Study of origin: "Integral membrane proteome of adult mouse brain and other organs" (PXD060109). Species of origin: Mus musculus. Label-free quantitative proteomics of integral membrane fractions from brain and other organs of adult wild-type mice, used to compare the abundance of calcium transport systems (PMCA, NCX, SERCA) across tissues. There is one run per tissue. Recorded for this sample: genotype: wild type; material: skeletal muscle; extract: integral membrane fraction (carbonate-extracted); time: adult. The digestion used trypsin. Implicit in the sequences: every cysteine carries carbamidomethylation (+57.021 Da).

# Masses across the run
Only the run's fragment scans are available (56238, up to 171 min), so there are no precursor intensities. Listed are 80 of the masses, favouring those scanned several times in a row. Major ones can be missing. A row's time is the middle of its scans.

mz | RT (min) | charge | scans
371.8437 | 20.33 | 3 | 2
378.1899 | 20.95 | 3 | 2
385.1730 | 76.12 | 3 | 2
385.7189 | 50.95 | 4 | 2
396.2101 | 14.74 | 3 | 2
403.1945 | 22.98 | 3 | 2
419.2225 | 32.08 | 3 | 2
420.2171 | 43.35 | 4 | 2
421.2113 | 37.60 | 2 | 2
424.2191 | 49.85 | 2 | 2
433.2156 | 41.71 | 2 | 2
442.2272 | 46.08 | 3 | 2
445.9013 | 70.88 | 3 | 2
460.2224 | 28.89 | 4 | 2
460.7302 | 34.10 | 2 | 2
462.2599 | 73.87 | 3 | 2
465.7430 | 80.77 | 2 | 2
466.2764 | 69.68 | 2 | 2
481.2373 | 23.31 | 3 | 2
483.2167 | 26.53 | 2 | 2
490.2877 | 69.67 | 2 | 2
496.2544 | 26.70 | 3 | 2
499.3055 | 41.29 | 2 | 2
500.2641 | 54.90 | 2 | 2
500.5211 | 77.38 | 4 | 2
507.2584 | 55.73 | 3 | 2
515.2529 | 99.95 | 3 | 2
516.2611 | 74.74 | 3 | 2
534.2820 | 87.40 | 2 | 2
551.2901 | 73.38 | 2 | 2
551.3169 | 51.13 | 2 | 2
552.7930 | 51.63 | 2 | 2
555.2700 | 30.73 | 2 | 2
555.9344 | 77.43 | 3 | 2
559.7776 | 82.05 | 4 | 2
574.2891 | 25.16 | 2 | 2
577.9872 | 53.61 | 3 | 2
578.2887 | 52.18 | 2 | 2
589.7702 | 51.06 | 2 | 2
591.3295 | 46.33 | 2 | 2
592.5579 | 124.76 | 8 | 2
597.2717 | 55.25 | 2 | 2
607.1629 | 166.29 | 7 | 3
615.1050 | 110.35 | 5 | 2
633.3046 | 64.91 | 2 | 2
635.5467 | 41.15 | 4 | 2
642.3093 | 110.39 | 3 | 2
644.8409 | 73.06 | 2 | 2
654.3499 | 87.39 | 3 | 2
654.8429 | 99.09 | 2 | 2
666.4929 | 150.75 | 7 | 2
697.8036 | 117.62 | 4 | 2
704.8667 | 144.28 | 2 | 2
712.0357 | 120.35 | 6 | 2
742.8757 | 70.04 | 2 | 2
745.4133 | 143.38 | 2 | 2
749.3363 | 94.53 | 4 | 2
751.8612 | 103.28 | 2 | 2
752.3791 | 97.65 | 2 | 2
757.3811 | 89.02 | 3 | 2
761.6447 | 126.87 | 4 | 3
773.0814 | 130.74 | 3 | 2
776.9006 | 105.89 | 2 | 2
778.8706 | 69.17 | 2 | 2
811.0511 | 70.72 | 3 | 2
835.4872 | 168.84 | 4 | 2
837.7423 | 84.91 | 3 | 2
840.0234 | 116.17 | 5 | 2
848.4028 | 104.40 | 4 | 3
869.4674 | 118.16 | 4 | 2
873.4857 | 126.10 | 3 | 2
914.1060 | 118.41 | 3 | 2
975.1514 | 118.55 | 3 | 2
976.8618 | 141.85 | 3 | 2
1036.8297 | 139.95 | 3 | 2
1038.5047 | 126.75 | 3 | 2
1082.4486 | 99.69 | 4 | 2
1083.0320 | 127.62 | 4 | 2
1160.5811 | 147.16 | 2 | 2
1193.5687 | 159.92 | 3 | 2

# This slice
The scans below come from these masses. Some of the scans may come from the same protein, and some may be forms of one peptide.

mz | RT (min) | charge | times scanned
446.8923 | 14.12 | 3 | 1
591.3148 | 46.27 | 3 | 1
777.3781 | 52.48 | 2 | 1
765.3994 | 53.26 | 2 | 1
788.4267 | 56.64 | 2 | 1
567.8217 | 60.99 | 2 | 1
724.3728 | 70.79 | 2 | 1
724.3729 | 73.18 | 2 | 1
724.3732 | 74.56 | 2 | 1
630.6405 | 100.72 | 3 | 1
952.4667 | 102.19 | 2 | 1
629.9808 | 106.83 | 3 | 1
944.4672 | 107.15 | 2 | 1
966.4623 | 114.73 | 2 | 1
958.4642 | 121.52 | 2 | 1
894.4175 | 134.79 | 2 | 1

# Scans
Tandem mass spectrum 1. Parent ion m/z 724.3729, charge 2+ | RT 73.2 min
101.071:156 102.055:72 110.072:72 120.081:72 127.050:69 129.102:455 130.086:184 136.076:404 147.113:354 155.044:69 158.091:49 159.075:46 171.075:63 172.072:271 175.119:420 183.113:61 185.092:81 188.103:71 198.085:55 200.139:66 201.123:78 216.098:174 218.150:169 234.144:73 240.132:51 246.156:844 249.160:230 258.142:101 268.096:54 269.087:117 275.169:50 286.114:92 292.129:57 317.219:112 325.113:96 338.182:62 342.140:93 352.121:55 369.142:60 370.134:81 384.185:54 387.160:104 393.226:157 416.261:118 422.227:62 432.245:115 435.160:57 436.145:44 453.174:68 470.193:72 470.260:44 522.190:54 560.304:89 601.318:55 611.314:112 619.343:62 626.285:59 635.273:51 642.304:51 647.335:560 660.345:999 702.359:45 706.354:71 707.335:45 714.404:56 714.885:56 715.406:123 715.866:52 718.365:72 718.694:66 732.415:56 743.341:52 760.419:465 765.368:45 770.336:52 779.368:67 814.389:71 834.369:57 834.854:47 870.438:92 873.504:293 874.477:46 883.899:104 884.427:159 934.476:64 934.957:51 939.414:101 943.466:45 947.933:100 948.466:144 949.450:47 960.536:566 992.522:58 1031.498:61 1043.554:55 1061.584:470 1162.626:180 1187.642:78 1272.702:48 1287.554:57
Ion assignments:
* 147.11 = y1
* 218.15 = y2
* 317.22 = y3
* 432.25 = y4
* 560.30 = y5
* 647.34 = y6
* 760.42 = y7
* 873.50 = y8
* 960.54 = y9
* 1061.58 = y10
* 1162.63 = y11
* 172.07 = b2
* 286.11 = b3
* 387.16 = b4
* 129.10 = y1-H2O
* 130.09 = y1-NH3
* 200.14 = y2-H2O
* 201.12 = y2-NH3
* 155.04 = b2-NH3
* 269.09 = b3-NH3
* 370.13 = b4-NH3
* 870.44 = b9-H2O
* 715.87 = parent-NH3++
* 101.07 = Imm-Q
Best candidate: GNNTTSLLSQS(fo)VAK (prob. 90%)
Protein: Cytochrome b-c1 complex subunit 2, mitochondrial (Uqcrc2, Q9DB77)

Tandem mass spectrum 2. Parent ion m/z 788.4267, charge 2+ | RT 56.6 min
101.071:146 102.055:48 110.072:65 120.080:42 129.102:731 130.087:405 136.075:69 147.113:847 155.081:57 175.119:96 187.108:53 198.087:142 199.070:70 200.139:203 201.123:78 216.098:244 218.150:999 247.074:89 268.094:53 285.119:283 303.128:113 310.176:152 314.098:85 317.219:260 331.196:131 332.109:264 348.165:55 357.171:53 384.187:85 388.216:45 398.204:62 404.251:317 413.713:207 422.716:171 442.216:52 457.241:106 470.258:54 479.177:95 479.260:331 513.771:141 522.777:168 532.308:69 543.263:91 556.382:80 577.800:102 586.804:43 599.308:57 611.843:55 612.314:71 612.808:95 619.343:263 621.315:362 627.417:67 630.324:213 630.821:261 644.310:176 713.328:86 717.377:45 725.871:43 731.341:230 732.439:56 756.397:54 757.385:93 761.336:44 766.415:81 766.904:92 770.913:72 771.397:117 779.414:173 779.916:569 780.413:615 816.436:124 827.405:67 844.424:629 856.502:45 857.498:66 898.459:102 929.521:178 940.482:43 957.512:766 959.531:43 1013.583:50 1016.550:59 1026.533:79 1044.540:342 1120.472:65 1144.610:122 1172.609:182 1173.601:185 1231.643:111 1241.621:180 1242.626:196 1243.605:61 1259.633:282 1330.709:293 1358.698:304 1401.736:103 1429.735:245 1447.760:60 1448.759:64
Relative to scan 1, the neutral mass is about 128.11 Da heavier. Shared peaks include that scan's y1, y2 and y3.
Ion assignments:
* 147.11 = y1
* 218.15 = y2
* 317.22 = y3
* 404.25 = y4
* 532.31 = y5
* 619.34 = y6
* 442.22 = b4
* 543.26 = b5
* 644.31 = b6
* 731.34 = b7
* 844.42 = b8
* 422.72 = b8++
* 957.51 = b9
* 479.26 = b9++
* 1044.54 = b10
* 522.78 = b10++
* 1172.61 = b11
* 586.80 = b11++
* 1259.63 = b12
* 630.32 = b12++
* 1358.70 = b13
* 1429.74 = b14
* 129.10 = y1-H2O
* 130.09 = y1-NH3
* 200.14 = y2-H2O
* 201.12 = y2-NH3
* 1231.64 = y12-NH3
* 1401.74 = y14-H2O
* 713.33 = b7-H2O
* 357.17 = b7-H2O++
* 827.41 = b8-NH3
* 413.71 = b8-H2O++
* 940.48 = b9-NH3
* 470.26 = b9-H2O++
* 1026.53 = b10-H2O
* 513.77 = b10-H2O++
* 577.80 = b11-H2O++
* 1241.62 = b12-H2O
* 621.32 = b12-H2O++
* 816.44 = a8
* 929.52 = a9
* 1016.55 = a10
* 1144.61 = a11
* 1330.71 = a13
* 779.41 = parent-H2O++
* 779.92 = parent-NH3++
* 187.11 = int SV
* 198.09 = int NT-H2O
* 216.10 = int NT
* 285.12 = int SQS-H2O
* 303.13 = int SQS
* 101.07 = Imm-Q
* 630.82 = b12++ isotope
* 780.41 = parent-NH3++ isotope
* 1242.63 = b12-H2O isotope
Best candidate: RGNNTTSLLSQSVAK (prob. 99%)
Protein: Cytochrome b-c1 complex subunit 2, mitochondrial (Uqcrc2, Q9DB77)

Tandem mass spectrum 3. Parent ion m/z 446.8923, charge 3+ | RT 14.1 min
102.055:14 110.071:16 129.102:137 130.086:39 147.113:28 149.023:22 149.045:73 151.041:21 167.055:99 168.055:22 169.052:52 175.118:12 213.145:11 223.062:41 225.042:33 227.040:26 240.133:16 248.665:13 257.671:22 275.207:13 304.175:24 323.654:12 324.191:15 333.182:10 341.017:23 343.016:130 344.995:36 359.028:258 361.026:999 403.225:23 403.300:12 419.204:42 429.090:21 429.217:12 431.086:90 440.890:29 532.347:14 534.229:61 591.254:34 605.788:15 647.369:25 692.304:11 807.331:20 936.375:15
Ion assignments:
* 147.11 = y1
* 275.21 = y2
* 532.35 = y5
* 647.37 = y6
* 324.19 = y6++
* 692.30 = b6
* 807.33 = b7
* 129.10 = y1-H2O
* 130.09 = y1-NH3
* 257.67 = y5-H2O++
* 440.89 = parent-H2O+++
* 102.06 = Imm-E
Best candidate: SFERGDDISGKK (prob. 90%)
Protein: Putative tyrosine carboxypeptidase MATCAP2 (Matcap2, Q7TQE7)

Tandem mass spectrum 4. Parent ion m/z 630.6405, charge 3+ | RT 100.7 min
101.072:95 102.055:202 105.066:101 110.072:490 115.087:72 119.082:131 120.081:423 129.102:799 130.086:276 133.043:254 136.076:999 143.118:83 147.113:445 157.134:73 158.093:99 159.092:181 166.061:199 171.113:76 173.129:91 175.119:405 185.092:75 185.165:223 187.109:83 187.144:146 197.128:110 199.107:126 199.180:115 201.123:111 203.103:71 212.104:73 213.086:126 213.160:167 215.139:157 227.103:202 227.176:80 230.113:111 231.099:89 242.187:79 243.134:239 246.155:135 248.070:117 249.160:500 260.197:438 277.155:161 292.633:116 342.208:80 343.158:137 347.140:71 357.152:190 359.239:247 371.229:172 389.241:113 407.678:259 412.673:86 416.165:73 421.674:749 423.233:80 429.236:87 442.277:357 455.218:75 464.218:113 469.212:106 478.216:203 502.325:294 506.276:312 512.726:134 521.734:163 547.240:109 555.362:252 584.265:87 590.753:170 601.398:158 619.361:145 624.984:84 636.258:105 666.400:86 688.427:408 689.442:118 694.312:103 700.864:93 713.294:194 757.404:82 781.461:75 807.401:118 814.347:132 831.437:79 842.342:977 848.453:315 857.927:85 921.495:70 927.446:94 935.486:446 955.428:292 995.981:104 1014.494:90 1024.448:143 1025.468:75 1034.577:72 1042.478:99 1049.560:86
Ion assignments:
* 147.11 = y1
* 260.20 = y2
* 389.24 = y3
* 502.33 = y4
* 601.40 = y5
* 688.43 = y6
* 848.45 = y7
* 935.49 = y8
* 166.06 = b1
* 584.27 = b4
* 292.63 = b4++
* 713.29 = b5
* 357.15 = b5++
* 842.34 = b6
* 421.67 = b6++
* 955.43 = b7
* 478.22 = b7++
* 521.73 = b8++
* 129.10 = y1-H2O
* 130.09 = y1-NH3
* 242.19 = y2-H2O
* 371.23 = y3-H2O
* 831.44 = y7-NH3
* 412.67 = b6-H2O++
* 469.21 = b7-H2O++
* 1024.45 = b8-H2O
* 512.73 = b8-H2O++
* 636.26 = b10-H2O++
* 814.35 = a6
* 173.13 = int LS-CO
* 185.17 = int VL-CO
* 187.11 = int SV
* 201.12 = int LS
* 213.16 = int VL
* 215.14 = int EL-CO
* 243.13 = int EL
* 248.07 = int SC
* 347.14 = int CSV
* 429.24 = int SVLE
* 102.06 = Imm-E
* 110.07 = Imm-H
* 120.08 = Imm-F
* 133.04 = Imm-C(cam)
Best candidate: (fo)-HFRDEELSCSVLELK (prob. 85%)
Protein: Serine (or cysteine) peptidase inhibitor, clade A, member 3K (Serpina3k, A0A0R4J0I1) (or a close relative)

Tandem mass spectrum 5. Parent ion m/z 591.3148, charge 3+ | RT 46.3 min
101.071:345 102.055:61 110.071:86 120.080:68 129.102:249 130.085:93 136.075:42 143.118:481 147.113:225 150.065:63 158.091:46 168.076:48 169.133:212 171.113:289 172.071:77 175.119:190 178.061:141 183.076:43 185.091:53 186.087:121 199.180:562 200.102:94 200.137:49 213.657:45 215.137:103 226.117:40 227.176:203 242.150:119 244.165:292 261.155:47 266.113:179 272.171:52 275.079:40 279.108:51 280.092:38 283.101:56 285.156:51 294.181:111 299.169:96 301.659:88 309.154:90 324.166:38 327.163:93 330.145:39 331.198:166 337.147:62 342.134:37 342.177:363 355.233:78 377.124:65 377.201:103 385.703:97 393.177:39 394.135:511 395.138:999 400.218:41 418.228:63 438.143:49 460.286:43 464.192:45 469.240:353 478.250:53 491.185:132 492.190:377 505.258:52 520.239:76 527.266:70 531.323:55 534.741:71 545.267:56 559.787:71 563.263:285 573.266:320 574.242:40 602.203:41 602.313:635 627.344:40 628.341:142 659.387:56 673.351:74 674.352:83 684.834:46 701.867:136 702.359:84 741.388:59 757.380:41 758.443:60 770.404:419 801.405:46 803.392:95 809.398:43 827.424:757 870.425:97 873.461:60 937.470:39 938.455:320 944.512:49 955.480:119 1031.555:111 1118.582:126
Ion assignments:
* 147.11 = y1
* 261.16 = y2
* 460.29 = y4
* 531.32 = y5
* 659.39 = y6
* 758.44 = y7
* 944.51 = y9
* 1031.56 = y10
* 1118.58 = y11
* 559.79 = y11++
* 673.35 = y13++
* 701.87 = y14++
* 801.41 = y16++
* 171.11 = b2
* 242.15 = b3
* 741.39 = b8
* 129.10 = y1-H2O
* 130.09 = y1-NH3
* 757.38 = y15-NH3++
* 143.12 = a2
* 101.07 = Imm-Q
Best candidate: AVAQGNLSSADVQAAKNK (prob. 99%)
Protein: Cytochrome b-c1 complex subunit 2, mitochondrial (Uqcrc2, Q9DB77)
Further peaks fit a co-eluting peptide: LLQGPAPSSPSK [z=2] - b2 227.18, y3 331.20, b3 355.23, y4 418.23, y5 505.26, y6 602.31, y8 770.40, y9 827.42, y10 955.48

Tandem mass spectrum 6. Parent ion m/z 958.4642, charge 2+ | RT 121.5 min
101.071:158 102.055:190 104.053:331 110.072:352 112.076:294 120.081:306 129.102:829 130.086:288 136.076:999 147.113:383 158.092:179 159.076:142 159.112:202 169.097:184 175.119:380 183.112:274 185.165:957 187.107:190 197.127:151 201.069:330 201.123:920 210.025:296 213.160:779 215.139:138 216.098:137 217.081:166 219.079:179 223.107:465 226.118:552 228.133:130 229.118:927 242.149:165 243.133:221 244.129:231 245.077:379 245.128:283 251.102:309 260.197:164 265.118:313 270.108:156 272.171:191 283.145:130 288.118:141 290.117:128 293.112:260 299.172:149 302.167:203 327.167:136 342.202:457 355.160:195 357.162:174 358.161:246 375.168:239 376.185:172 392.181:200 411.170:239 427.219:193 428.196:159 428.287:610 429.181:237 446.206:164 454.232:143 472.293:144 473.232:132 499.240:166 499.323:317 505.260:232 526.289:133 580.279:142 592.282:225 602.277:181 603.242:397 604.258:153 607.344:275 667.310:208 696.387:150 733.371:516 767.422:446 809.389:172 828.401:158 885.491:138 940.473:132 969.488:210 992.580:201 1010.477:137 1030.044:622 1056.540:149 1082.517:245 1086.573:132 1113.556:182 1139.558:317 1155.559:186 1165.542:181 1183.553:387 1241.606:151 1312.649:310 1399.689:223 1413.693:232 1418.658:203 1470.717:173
Ion assignments:
* 733.37 = y6
* 1312.65 = y12
* 1399.69 = y13
* 1470.72 = y14
* 244.13 = b2
* 375.17 = b3
* 446.21 = b4
* 473.23 = b10++
* 1082.52 = b11
* 1183.55 = b12
* 592.28 = b12++
* 828.40 = b16++
* 243.13 = y2-H2O
* 358.16 = y3-H2O
* 1010.48 = y9-H2O
* 226.12 = b2-H2O
* 357.16 = b3-H2O
* 428.20 = b4-H2O
* 429.18 = b4-NH3
* 499.24 = b5-H2O
* 1165.54 = b12-H2O
* 1155.56 = a12
* 216.10 = int ASG
* 376.19 = int FLD
* 102.06 = Imm-E
* 104.05 = Imm-M
* 110.07 = Imm-H
* 120.08 = Imm-F
Best candidate: KS(fo)MAASGNLGHTPFLDEL (prob. 55%); else K(fo)SMAASGNLGHTPFLDEL (prob. 30%)
These differ only in where the modification sits.
Protein: Cytochrome b-c1 complex subunit 2, mitochondrial (Uqcrc2, Q9DB77)

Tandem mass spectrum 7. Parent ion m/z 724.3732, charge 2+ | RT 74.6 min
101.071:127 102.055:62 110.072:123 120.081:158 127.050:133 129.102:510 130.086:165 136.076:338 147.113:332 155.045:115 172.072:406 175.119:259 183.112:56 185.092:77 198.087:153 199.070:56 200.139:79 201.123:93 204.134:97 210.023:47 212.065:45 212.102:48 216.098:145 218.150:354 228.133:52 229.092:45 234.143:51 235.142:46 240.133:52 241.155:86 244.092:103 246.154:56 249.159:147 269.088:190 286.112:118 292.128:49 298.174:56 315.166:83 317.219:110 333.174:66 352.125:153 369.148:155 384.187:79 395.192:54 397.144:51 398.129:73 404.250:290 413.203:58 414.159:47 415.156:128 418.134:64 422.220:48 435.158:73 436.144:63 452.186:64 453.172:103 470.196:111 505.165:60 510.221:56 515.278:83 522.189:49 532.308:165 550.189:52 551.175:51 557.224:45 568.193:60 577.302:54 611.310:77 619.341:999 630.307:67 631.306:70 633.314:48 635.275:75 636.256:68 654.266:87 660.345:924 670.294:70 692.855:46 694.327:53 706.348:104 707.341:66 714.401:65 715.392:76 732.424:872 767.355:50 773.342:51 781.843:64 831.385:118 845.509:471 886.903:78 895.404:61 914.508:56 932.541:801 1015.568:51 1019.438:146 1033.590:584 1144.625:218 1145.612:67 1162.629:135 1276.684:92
Same precursor as scan 1. A modification may sit on another residue here, which would move the fragments between the two sites. Recurring here: scan 1's b2, b3, y1, y2, y3 and y11.
Ion assignments:
* 147.11 = y1
* 218.15 = y2
* 317.22 = y3
* 404.25 = y4
* 532.31 = y5
* 619.34 = y6
* 732.42 = y7
* 845.51 = y8
* 932.54 = y9
* 1033.59 = y10
* 1162.63 = y11
* 1276.68 = y12
* 172.07 = b2
* 286.11 = b3
* 415.16 = b4
* 129.10 = y1-H2O
* 130.09 = y1-NH3
* 200.14 = y2-H2O
* 201.12 = y2-NH3
* 515.28 = y5-NH3
* 715.39 = y7-NH3
* 1144.63 = y11-H2O
* 1145.61 = y11-NH3
* 155.05 = b2-NH3
* 269.09 = b3-NH3
* 397.14 = b4-H2O
* 398.13 = b4-NH3
* 198.09 = int SQ-H2O
* 216.10 = int SQ
* 229.09 = int NN
* 244.09 = int NT(fo)
* 315.17 = int QSV
* 101.07 = Imm-Q
Best candidate: GNNT(fo)TSLLSQSVAK (prob. 90%)
Protein: Cytochrome b-c1 complex subunit 2, mitochondrial (Uqcrc2, Q9DB77)

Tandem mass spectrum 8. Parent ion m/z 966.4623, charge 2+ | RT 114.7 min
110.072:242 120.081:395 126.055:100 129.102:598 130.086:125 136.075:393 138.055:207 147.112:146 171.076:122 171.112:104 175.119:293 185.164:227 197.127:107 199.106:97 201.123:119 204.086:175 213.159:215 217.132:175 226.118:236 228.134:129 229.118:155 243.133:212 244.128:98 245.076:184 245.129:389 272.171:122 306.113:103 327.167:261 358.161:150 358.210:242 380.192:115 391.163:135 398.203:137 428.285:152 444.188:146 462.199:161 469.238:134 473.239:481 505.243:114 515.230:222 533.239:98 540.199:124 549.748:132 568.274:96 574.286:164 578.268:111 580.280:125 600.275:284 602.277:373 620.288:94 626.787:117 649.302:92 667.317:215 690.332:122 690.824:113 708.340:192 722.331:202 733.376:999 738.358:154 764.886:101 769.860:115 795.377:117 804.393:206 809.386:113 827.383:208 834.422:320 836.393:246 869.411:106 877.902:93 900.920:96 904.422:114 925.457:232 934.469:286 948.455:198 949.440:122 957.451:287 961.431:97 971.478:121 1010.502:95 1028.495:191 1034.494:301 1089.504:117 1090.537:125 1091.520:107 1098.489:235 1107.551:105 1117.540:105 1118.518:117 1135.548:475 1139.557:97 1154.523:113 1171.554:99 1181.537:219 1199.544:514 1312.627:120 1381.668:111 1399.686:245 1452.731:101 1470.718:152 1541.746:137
Ion assignments:
* 733.38 = y6
* 834.42 = y7
* 971.48 = y8
* 1028.50 = y9
* 1312.63 = y12
* 1399.69 = y13
* 1470.72 = y14
* 1541.75 = y15
* 244.13 = b2
* 391.16 = b3
* 462.20 = b4
* 533.24 = b5
* 904.42 = b9
* 961.43 = b10
* 1098.49 = b11
* 549.75 = b11++
* 1199.54 = b12
* 600.28 = b12++
* 722.33 = b14++
* 836.39 = b16++
* 900.92 = b17++
* 243.13 = y2-H2O
* 358.16 = y3-H2O
* 1010.50 = y9-H2O
* 1381.67 = y13-H2O
* 1452.73 = y14-H2O
* 226.12 = b2-H2O
* 327.17 = b3-CH4SO
* 398.20 = b4-CH4SO
* 444.19 = b4-H2O
* 469.24 = b5-CH4SO
* 515.23 = b5-H2O
* 1034.49 = b11-CH4SO
* 1135.55 = b12-CH4SO
* 1181.54 = b12-H2O
* 769.86 = b15-H2O++
* 827.38 = b16-H2O++
* 505.24 = a5
* 1171.55 = a12
* 957.45 = parent-H2O++
* 358.21 = int PFL
* 473.24 = int PFLD
* 602.28 = int PFLDE
* 110.07 = Imm-H
* 120.08 = Imm-F
Best candidate: KS(fo)M(ox)AASGNLGHTPFLDEL (prob. 75%); else (fo)-KSM(ox)AASGNLGHTPFLDEL (prob. 10%)
These differ only in where the modification sits.
Protein: Cytochrome b-c1 complex subunit 2, mitochondrial (Uqcrc2, Q9DB77)

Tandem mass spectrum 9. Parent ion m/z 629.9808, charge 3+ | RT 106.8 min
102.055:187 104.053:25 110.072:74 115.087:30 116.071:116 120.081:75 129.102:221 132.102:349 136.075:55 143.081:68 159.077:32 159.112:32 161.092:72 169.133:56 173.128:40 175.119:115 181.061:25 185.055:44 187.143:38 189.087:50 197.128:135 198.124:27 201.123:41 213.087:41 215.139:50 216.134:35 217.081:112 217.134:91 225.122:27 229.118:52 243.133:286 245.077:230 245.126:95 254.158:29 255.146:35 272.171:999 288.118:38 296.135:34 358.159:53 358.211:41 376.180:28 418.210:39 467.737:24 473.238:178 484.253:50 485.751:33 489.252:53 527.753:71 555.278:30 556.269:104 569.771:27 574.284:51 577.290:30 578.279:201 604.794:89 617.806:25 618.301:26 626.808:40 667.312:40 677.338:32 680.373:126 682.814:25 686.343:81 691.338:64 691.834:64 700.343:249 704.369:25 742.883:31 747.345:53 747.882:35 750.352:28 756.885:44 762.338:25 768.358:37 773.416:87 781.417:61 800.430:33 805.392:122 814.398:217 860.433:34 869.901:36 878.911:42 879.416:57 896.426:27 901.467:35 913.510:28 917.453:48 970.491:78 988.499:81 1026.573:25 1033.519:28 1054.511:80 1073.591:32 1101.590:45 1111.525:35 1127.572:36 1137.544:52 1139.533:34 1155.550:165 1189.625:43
Ion assignments:
* 132.10 = y1
* 216.13 = b2
* 418.21 = b4
* 489.25 = b5
* 245.13 = b5++
* 747.35 = b8
* 860.43 = b9
* 917.45 = b10
* 1054.51 = b11
* 527.75 = b11++
* 1155.55 = b12
* 578.28 = b12++
* 626.81 = b13++
* 700.34 = b14++
* 756.89 = b15++
* 814.40 = b16++
* 878.91 = b17++
* 243.13 = y2-H2O
* 358.16 = y3-H2O
* 618.30 = y5-H2O
* 198.12 = b2-H2O
* 1137.54 = b12-H2O
* 569.77 = b12-NH3++
* 617.81 = b13-H2O++
* 691.34 = b14-H2O++
* 691.83 = b14-NH3++
* 747.88 = b15-H2O++
* 805.39 = b16-H2O++
* 869.90 = b17-H2O++
* 296.14 = int GHT
* 358.21 = int PFL
* 473.24 = int PFLD
* 102.06 = Imm-E
* 104.05 = Imm-M
* 110.07 = Imm-H
* 120.08 = Imm-F
* 879.42 = b17++ isotope
Best candidate: KSMAASGNLGHTPFLDEL (prob. 99%)
Protein: Cytochrome b-c1 complex subunit 2, mitochondrial (Uqcrc2, Q9DB77)
Further peaks fit a co-eluting peptide: STTLRVDQSILTGESVSVIKHTDPVPDPR [z=5] - y1 175.12, b2 189.09, y2 272.17, y4 484.25, y6 680.37, b7 773.42, b8 901.47, b9 988.50, b10 1101.59

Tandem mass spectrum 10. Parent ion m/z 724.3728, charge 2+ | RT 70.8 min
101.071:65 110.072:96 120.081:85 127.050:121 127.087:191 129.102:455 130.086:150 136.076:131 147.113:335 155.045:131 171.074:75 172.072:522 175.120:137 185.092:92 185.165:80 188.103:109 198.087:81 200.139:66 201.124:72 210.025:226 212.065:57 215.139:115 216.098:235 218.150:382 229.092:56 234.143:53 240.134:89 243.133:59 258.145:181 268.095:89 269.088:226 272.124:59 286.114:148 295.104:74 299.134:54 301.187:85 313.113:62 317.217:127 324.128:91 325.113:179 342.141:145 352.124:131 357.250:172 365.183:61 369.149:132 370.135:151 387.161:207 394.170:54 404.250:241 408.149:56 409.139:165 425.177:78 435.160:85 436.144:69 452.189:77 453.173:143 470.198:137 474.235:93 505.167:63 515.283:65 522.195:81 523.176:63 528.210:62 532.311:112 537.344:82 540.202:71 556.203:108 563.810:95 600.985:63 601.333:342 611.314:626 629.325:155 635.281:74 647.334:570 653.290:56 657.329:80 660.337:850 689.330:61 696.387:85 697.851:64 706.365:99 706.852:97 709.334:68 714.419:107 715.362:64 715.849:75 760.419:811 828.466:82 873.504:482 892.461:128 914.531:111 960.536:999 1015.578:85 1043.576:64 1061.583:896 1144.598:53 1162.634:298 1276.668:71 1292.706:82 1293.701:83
Same precursor as scan 1, but 2 min earlier. A modification may sit on another residue here, which would move the fragments between the two sites. Recurring here: scan 1's y2, y3, y6, y7, y8, y9, y10 and y11.
Ion assignments:
* 147.11 = y1
* 218.15 = y2
* 317.22 = y3
* 404.25 = y4
* 532.31 = y5
* 647.33 = y6
* 760.42 = y7
* 873.50 = y8
* 960.54 = y9
* 1061.58 = y10
* 1162.63 = y11
* 1276.67 = y12
* 172.07 = b2
* 286.11 = b3
* 387.16 = b4
* 129.10 = y1-H2O
* 130.09 = y1-NH3
* 200.14 = y2-H2O
* 201.12 = y2-NH3
* 515.28 = y5-NH3
* 629.33 = y6-H2O
* 1043.58 = y10-H2O
* 155.05 = b2-NH3
* 269.09 = b3-NH3
* 369.15 = b4-H2O
* 370.14 = b4-NH3
* 470.20 = b5-H2O
* 715.36 = parent-H2O++
* 188.10 = int NT-CO
* 198.09 = int NT-H2O
* 216.10 = int NT
* 229.09 = int NN
* 240.13 = int SVA-H2O
* 258.15 = int SVA
* 101.07 = Imm-Q
Best candidate: GNNTTSLLS(fo)QSVAK (prob. 90%)
Protein: Cytochrome b-c1 complex subunit 2, mitochondrial (Uqcrc2, Q9DB77)

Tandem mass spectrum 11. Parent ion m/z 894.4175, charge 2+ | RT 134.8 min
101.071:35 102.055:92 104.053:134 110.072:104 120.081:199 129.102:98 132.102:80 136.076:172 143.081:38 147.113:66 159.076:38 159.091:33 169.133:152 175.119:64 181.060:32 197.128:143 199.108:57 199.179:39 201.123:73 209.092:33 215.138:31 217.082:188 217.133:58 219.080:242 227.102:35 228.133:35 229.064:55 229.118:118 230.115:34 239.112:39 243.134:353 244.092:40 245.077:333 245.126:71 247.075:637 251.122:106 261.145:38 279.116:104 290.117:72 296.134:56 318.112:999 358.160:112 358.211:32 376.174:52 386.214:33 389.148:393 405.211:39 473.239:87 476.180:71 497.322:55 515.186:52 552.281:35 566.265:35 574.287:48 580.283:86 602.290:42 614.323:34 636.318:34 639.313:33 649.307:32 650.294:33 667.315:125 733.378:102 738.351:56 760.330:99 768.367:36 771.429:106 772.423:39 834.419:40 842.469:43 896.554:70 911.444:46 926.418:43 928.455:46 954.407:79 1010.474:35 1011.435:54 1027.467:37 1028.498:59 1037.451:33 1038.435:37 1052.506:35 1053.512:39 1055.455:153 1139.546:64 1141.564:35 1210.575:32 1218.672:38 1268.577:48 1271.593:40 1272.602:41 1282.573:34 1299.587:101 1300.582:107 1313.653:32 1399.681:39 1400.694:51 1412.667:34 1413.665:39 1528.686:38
Relative to scan 9, the neutral mass is about 100.10 Da lighter. Recurring here: that scan's y1. Shifted by that mass: that scan's b4 to 318.11 (b3 here), b5 to 389.15 (b4 here), b9 to 760.33 (b8 here), b11 to 954.41 (b10 here), b12 to 1055.46 (b11 here).
Ion assignments:
* 132.10 = y1
* 261.15 = y2
* 376.17 = y3
* 636.32 = y5
* 733.38 = y6
* 834.42 = y7
* 1028.50 = y9
* 1399.68 = y13
* 247.08 = b2
* 318.11 = b3
* 389.15 = b4
* 476.18 = b5
* 760.33 = b8
* 954.41 = b10
* 1055.46 = b11
* 1299.59 = b13
* 650.29 = b13++
* 1412.67 = b14
* 243.13 = y2-H2O
* 358.16 = y3-H2O
* 229.06 = b2-H2O
* 515.19 = b6-H2O
* 1037.45 = b11-H2O
* 1038.44 = b11-NH3
* 219.08 = a2
* 290.12 = a3
* 926.42 = a10
* 1027.47 = a11
* 143.08 = int AA
* 159.08 = int AS
* 199.11 = int TP
* 201.12 = int LD-CO
* 217.08 = int DE-CO
* 217.13 = int PF-CO
* 228.13 = int NL
* 229.12 = int LD
* 230.12 = int AAS
* 239.11 = int HT
* 245.08 = int DE
* 245.13 = int PF
* 296.13 = int GHT
* 358.21 = int PFL
* 473.24 = int PFLD
* 102.06 = Imm-E
* 104.05 = Imm-M
* 110.07 = Imm-H
* 120.08 = Imm-F
* 1300.58 = b13 isotope
* 1400.69 = y13 isotope
* 1413.67 = b14 isotope
Best candidate: (fo)-SMAASGNLGHTPFLDEL (prob. 90%)
Protein: Cytochrome b-c1 complex subunit 2, mitochondrial (Uqcrc2, Q9DB77)

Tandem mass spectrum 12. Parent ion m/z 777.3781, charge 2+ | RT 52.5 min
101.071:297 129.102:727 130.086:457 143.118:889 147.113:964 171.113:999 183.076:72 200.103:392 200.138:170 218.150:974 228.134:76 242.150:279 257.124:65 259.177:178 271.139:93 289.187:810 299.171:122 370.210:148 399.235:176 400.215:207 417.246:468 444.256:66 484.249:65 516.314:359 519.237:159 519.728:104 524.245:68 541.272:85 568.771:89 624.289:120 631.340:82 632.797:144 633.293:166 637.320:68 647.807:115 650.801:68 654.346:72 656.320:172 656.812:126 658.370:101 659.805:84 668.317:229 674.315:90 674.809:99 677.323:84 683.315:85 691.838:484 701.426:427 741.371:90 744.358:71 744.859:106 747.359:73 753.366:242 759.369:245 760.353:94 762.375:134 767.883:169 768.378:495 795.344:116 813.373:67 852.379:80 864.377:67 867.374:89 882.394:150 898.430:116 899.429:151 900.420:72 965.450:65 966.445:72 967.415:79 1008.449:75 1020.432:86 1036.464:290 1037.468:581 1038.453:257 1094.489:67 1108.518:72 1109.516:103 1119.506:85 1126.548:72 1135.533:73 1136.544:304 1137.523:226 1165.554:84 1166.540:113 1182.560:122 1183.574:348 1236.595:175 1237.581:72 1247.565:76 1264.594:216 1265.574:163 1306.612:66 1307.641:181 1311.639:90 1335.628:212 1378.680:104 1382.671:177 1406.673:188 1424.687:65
Ion assignments: no assignments
Best candidate: unknown

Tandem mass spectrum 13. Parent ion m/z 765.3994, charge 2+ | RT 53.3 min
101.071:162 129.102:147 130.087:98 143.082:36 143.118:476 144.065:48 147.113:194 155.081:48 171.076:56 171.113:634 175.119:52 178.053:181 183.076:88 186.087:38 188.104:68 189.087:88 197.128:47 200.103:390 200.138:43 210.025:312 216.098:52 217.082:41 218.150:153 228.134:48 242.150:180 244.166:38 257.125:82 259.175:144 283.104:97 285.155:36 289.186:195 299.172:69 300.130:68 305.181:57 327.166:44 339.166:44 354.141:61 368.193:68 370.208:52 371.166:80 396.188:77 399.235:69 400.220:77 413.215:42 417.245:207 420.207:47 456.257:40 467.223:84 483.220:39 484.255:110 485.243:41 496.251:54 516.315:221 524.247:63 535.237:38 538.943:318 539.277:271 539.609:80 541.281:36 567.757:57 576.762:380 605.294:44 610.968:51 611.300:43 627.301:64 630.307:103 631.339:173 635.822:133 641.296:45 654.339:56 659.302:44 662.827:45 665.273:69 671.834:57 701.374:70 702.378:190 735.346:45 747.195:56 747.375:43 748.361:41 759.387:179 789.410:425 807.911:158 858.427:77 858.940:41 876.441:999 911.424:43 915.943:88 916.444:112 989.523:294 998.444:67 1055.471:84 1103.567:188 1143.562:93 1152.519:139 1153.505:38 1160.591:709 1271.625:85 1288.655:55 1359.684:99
Compared with scan 5, the neutral mass is about 242.14 Da lighter. Shared peaks include scan 5's b2, b3 and y1. Shifted by that mass: scan 5's y4 to 218.15 (y2 here), y5 to 289.19 (y3 here), y6 to 417.25 (y4 here), y7 to 516.32 (y5 here), y9 to 702.38 (y7 here).
Ion assignments:
* 147.11 = y1
* 218.15 = y2
* 289.19 = y3
* 417.25 = y4
* 516.32 = y5
* 631.34 = y6
* 702.38 = y7
* 789.41 = y8
* 876.44 = y9
* 989.52 = y10
* 1103.57 = y11
* 1160.59 = y12
* 1288.66 = y13
* 1359.68 = y14
* 171.11 = b2
* 242.15 = b3
* 370.21 = b4
* 129.10 = y1-H2O
* 130.09 = y1-NH3
* 200.14 = y2-H2O
* 399.24 = y4-H2O
* 400.22 = y4-NH3
* 858.43 = y9-H2O
* 1143.56 = y12-NH3
* 1271.63 = y13-NH3
* 635.82 = y13-H2O++
* 671.83 = y14-NH3++
* 524.25 = b6-NH3
* 143.12 = a2
* 143.08 = int AA
* 186.09 = int QG
* 200.10 = int AQ
* 228.13 = int NL
* 257.13 = int AQG
* 285.16 = int GNL
* 299.17 = int VAQ
* 300.13 = int QGN
* 371.17 = int AQGN
* 413.22 = int QGNL
* 101.07 = Imm-Q
Best candidate: AVAQGNLSSADVQAAK (prob. 99%)
Protein: Cytochrome b-c1 complex subunit 2, mitochondrial (Uqcrc2, Q9DB77)

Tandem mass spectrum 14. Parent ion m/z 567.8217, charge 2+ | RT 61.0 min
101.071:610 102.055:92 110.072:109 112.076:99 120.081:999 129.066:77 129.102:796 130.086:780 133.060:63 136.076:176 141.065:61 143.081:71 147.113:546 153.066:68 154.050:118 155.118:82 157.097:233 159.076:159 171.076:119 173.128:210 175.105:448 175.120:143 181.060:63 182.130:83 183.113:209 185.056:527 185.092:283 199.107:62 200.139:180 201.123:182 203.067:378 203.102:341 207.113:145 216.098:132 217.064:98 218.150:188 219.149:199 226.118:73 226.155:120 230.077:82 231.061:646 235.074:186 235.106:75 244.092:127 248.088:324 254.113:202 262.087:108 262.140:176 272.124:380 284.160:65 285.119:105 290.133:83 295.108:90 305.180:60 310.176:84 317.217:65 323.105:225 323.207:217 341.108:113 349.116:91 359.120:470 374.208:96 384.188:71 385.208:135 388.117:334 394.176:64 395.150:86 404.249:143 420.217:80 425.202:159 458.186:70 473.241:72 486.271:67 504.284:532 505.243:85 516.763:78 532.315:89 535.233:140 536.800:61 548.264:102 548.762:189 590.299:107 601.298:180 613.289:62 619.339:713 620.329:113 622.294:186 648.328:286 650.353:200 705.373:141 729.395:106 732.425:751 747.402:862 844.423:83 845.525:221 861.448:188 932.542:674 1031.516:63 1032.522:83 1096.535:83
Against scan 2, this peptide measures about 441.21 Da lighter. Recurring here: scan 2's y1, y2, y3, y4, y5 and y6. Moved by the same mass: that scan's b6 to 203.10 (b2 here), b7 to 290.13 (b3 here).
Ion assignments:
* 147.11 = y1
* 218.15 = y2
* 317.22 = y3
* 404.25 = y4
* 532.32 = y5
* 619.34 = y6
* 310.18 = y6++
* 732.43 = y7
* 845.53 = y8
* 932.54 = y9
* 203.10 = b2
* 290.13 = b3
* 129.10 = y1-H2O
* 130.09 = y1-NH3
* 200.14 = y2-H2O
* 201.12 = y2-NH3
* 185.09 = b2-H2O
* 272.12 = b3-H2O
* 385.21 = b4-H2O
* 175.11 = a2
* 262.14 = a3
* 101.07 = Imm-Q
Best candidate: TTSLLSQSVAK (prob. 99%)
Protein: Cytochrome b-c1 complex subunit 2, mitochondrial (Uqcrc2, Q9DB77)

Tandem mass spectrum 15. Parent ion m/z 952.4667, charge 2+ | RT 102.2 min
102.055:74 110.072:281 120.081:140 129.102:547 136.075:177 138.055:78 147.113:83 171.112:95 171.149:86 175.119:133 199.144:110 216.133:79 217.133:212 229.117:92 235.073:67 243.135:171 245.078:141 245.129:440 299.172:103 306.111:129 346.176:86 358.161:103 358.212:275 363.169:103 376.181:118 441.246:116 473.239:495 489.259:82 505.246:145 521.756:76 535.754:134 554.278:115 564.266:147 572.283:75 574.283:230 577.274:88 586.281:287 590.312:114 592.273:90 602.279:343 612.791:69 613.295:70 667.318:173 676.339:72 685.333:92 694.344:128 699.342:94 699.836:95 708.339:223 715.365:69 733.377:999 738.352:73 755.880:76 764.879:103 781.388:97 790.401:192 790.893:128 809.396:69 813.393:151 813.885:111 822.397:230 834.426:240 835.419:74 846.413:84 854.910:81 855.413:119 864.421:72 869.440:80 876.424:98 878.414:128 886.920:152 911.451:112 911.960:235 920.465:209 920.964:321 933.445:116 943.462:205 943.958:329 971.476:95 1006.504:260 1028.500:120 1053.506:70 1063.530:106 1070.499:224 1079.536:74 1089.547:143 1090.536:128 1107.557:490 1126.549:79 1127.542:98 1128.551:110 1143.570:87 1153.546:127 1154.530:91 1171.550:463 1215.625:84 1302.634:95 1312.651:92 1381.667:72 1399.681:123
Relative to scan 9, this peptide measures about 16.00 Da heavier. The peaks in common include that scan's b2. Moved by the same mass, divided by the ion's charge: that scan's b5 to 505.25, b9 to 876.42, b10 to 933.45, b11 to 1070.50, b11++ to 535.75.
Ion assignments:
* 489.26 = y4
* 733.38 = y6
* 834.43 = y7
* 971.48 = y8
* 1028.50 = y9
* 1312.65 = y12
* 1399.68 = y13
* 216.13 = b2
* 363.17 = b3
* 505.25 = b5
* 592.27 = b6
* 876.42 = b9
* 933.45 = b10
* 1070.50 = b11
* 535.75 = b11++
* 1171.55 = b12
* 586.28 = b12++
* 708.34 = b14++
* 764.88 = b15++
* 822.40 = b16++
* 886.92 = b17++
* 243.14 = y2-H2O
* 358.16 = y3-H2O
* 715.37 = y6-H2O
* 1381.67 = y13-H2O
* 299.17 = b3-CH4SO
* 441.25 = b5-CH4SO
* 869.44 = b10-CH4SO
* 1006.50 = b11-CH4SO
* 1107.56 = b12-CH4SO
* 1153.55 = b12-H2O
* 1154.53 = b12-NH3
* 577.27 = b12-H2O++
* 699.34 = b14-H2O++
* 699.84 = b14-NH3++
* 755.88 = b15-H2O++
* 813.39 = b16-H2O++
* 813.89 = b16-NH3++
* 878.41 = b17-NH3++
* 920.47 = parent-CH4SO++
* 943.46 = parent-H2O++
* 943.96 = parent-NH3++
* 171.11 = int LG
* 217.13 = int PF-CO
* 229.12 = int LD
* 235.07 = int SM(ox)
* 245.08 = int DE
* 245.13 = int PF
* 306.11 = int SM(ox)A
* 346.18 = int TPF
* 358.21 = int PFL
* 473.24 = int PFLD
* 602.28 = int PFLDE
* 102.06 = Imm-E
* 110.07 = Imm-H
* 120.08 = Imm-F
* 920.96 = parent-CH4SO++ isotope
Best candidate: KSM(ox)AASGNLGHTPFLDEL (prob. 99%)
Protein: Cytochrome b-c1 complex subunit 2, mitochondrial (Uqcrc2, Q9DB77)

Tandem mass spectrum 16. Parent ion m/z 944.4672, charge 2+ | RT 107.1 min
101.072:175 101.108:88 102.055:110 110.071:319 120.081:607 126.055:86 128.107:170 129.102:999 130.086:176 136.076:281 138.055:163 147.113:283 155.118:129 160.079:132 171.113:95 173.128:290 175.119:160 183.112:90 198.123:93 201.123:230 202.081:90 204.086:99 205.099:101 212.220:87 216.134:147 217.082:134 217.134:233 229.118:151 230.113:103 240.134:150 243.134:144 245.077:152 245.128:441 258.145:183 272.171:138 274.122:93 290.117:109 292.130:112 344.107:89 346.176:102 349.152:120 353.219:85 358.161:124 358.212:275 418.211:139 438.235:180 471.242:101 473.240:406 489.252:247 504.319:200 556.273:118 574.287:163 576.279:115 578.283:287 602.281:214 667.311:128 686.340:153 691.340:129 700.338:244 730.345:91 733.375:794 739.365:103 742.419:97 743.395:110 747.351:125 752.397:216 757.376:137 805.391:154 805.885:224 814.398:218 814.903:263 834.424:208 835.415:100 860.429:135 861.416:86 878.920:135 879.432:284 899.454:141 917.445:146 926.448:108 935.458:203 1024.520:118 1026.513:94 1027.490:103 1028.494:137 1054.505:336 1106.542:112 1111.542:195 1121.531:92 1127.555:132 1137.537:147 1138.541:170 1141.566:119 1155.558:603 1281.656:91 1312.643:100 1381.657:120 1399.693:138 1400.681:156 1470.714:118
The same neutral mass as scan 9, at another charge and at about the same time. The peaks in common include that scan's b9, b10, b11, b12, b12++, b14++, b16++ and b17++.
Ion assignments:
* 733.38 = y6
* 834.42 = y7
* 1028.49 = y9
* 1312.64 = y12
* 1470.71 = y14
* 216.13 = b2
* 418.21 = b4
* 489.25 = b5
* 576.28 = b6
* 747.35 = b8
* 860.43 = b9
* 917.45 = b10
* 1054.51 = b11
* 1155.56 = b12
* 578.28 = b12++
* 1399.69 = b14
* 700.34 = b14++
* 814.40 = b16++
* 878.92 = b17++
* 243.13 = y2-H2O
* 358.16 = y3-H2O
* 198.12 = b2-H2O
* 471.24 = b5-H2O
* 899.45 = b10-H2O
* 1137.54 = b12-H2O
* 1138.54 = b12-NH3
* 1381.66 = b14-H2O
* 691.34 = b14-H2O++
* 805.39 = b16-H2O++
* 805.89 = b16-NH3++
* 101.11 = a1
* 1026.51 = a11
* 1127.56 = a12
* 935.46 = parent-H2O++
* 230.11 = int AAS
* 274.12 = int MAA
* 290.12 = int SMA
* 346.18 = int TPF
* 358.21 = int PFL
* 473.24 = int PFLD
* 602.28 = int PFLDE
* 102.06 = Imm-E
* 110.07 = Imm-H
* 120.08 = Imm-F
* 814.90 = b16++ isotope
Best candidate: KSMAASGNLGHTPFLDEL (prob. 99%)
Protein: Cytochrome b-c1 complex subunit 2, mitochondrial (Uqcrc2, Q9DB77)

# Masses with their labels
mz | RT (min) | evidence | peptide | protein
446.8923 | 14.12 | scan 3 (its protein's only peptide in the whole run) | SFERGDDISGKK | Matcap2 (rests on one peptide)
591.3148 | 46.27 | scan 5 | AVAQGNLSSADVQAAKNK | Uqcrc2
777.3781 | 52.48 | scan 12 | unknown | -
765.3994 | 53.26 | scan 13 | AVAQGNLSSADVQAAK | Uqcrc2
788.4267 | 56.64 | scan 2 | RGNNTTSLLSQSVAK | Uqcrc2
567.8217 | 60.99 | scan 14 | TTSLLSQSVAK | Uqcrc2
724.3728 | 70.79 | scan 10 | GNNTTSLLS(fo)QSVAK | Uqcrc2
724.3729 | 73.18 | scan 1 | GNNTTSLLSQS(fo)VAK | Uqcrc2
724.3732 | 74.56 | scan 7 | GNNT(fo)TSLLSQSVAK | Uqcrc2
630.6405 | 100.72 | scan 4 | (fo)-HFRDEELSCSVLELK | Serpina3k (or a close relative)
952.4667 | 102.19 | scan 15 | KSM(ox)AASGNLGHTPFLDEL | Uqcrc2
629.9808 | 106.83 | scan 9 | KSMAASGNLGHTPFLDEL | Uqcrc2
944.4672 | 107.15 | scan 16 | KSMAASGNLGHTPFLDEL | Uqcrc2
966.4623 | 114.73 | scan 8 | KS(fo)M(ox)AASGNLGHTPFLDEL (site uncertain) | Uqcrc2
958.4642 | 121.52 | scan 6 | KS(fo)MAASGNLGHTPFLDEL (site uncertain) | Uqcrc2
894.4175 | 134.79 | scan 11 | (fo)-SMAASGNLGHTPFLDEL | Uqcrc2

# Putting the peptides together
- Scans 1, 2, 5, 6, 7, 8, 9, 10, 11, 13, 14, 15 and 16: 7 peptides of Cytochrome b-c1 complex subunit 2, mitochondrial (Uqcrc2, Q9DB77). These scans cover residues 301-315, 360-377 and 436-453 of its 453 residues.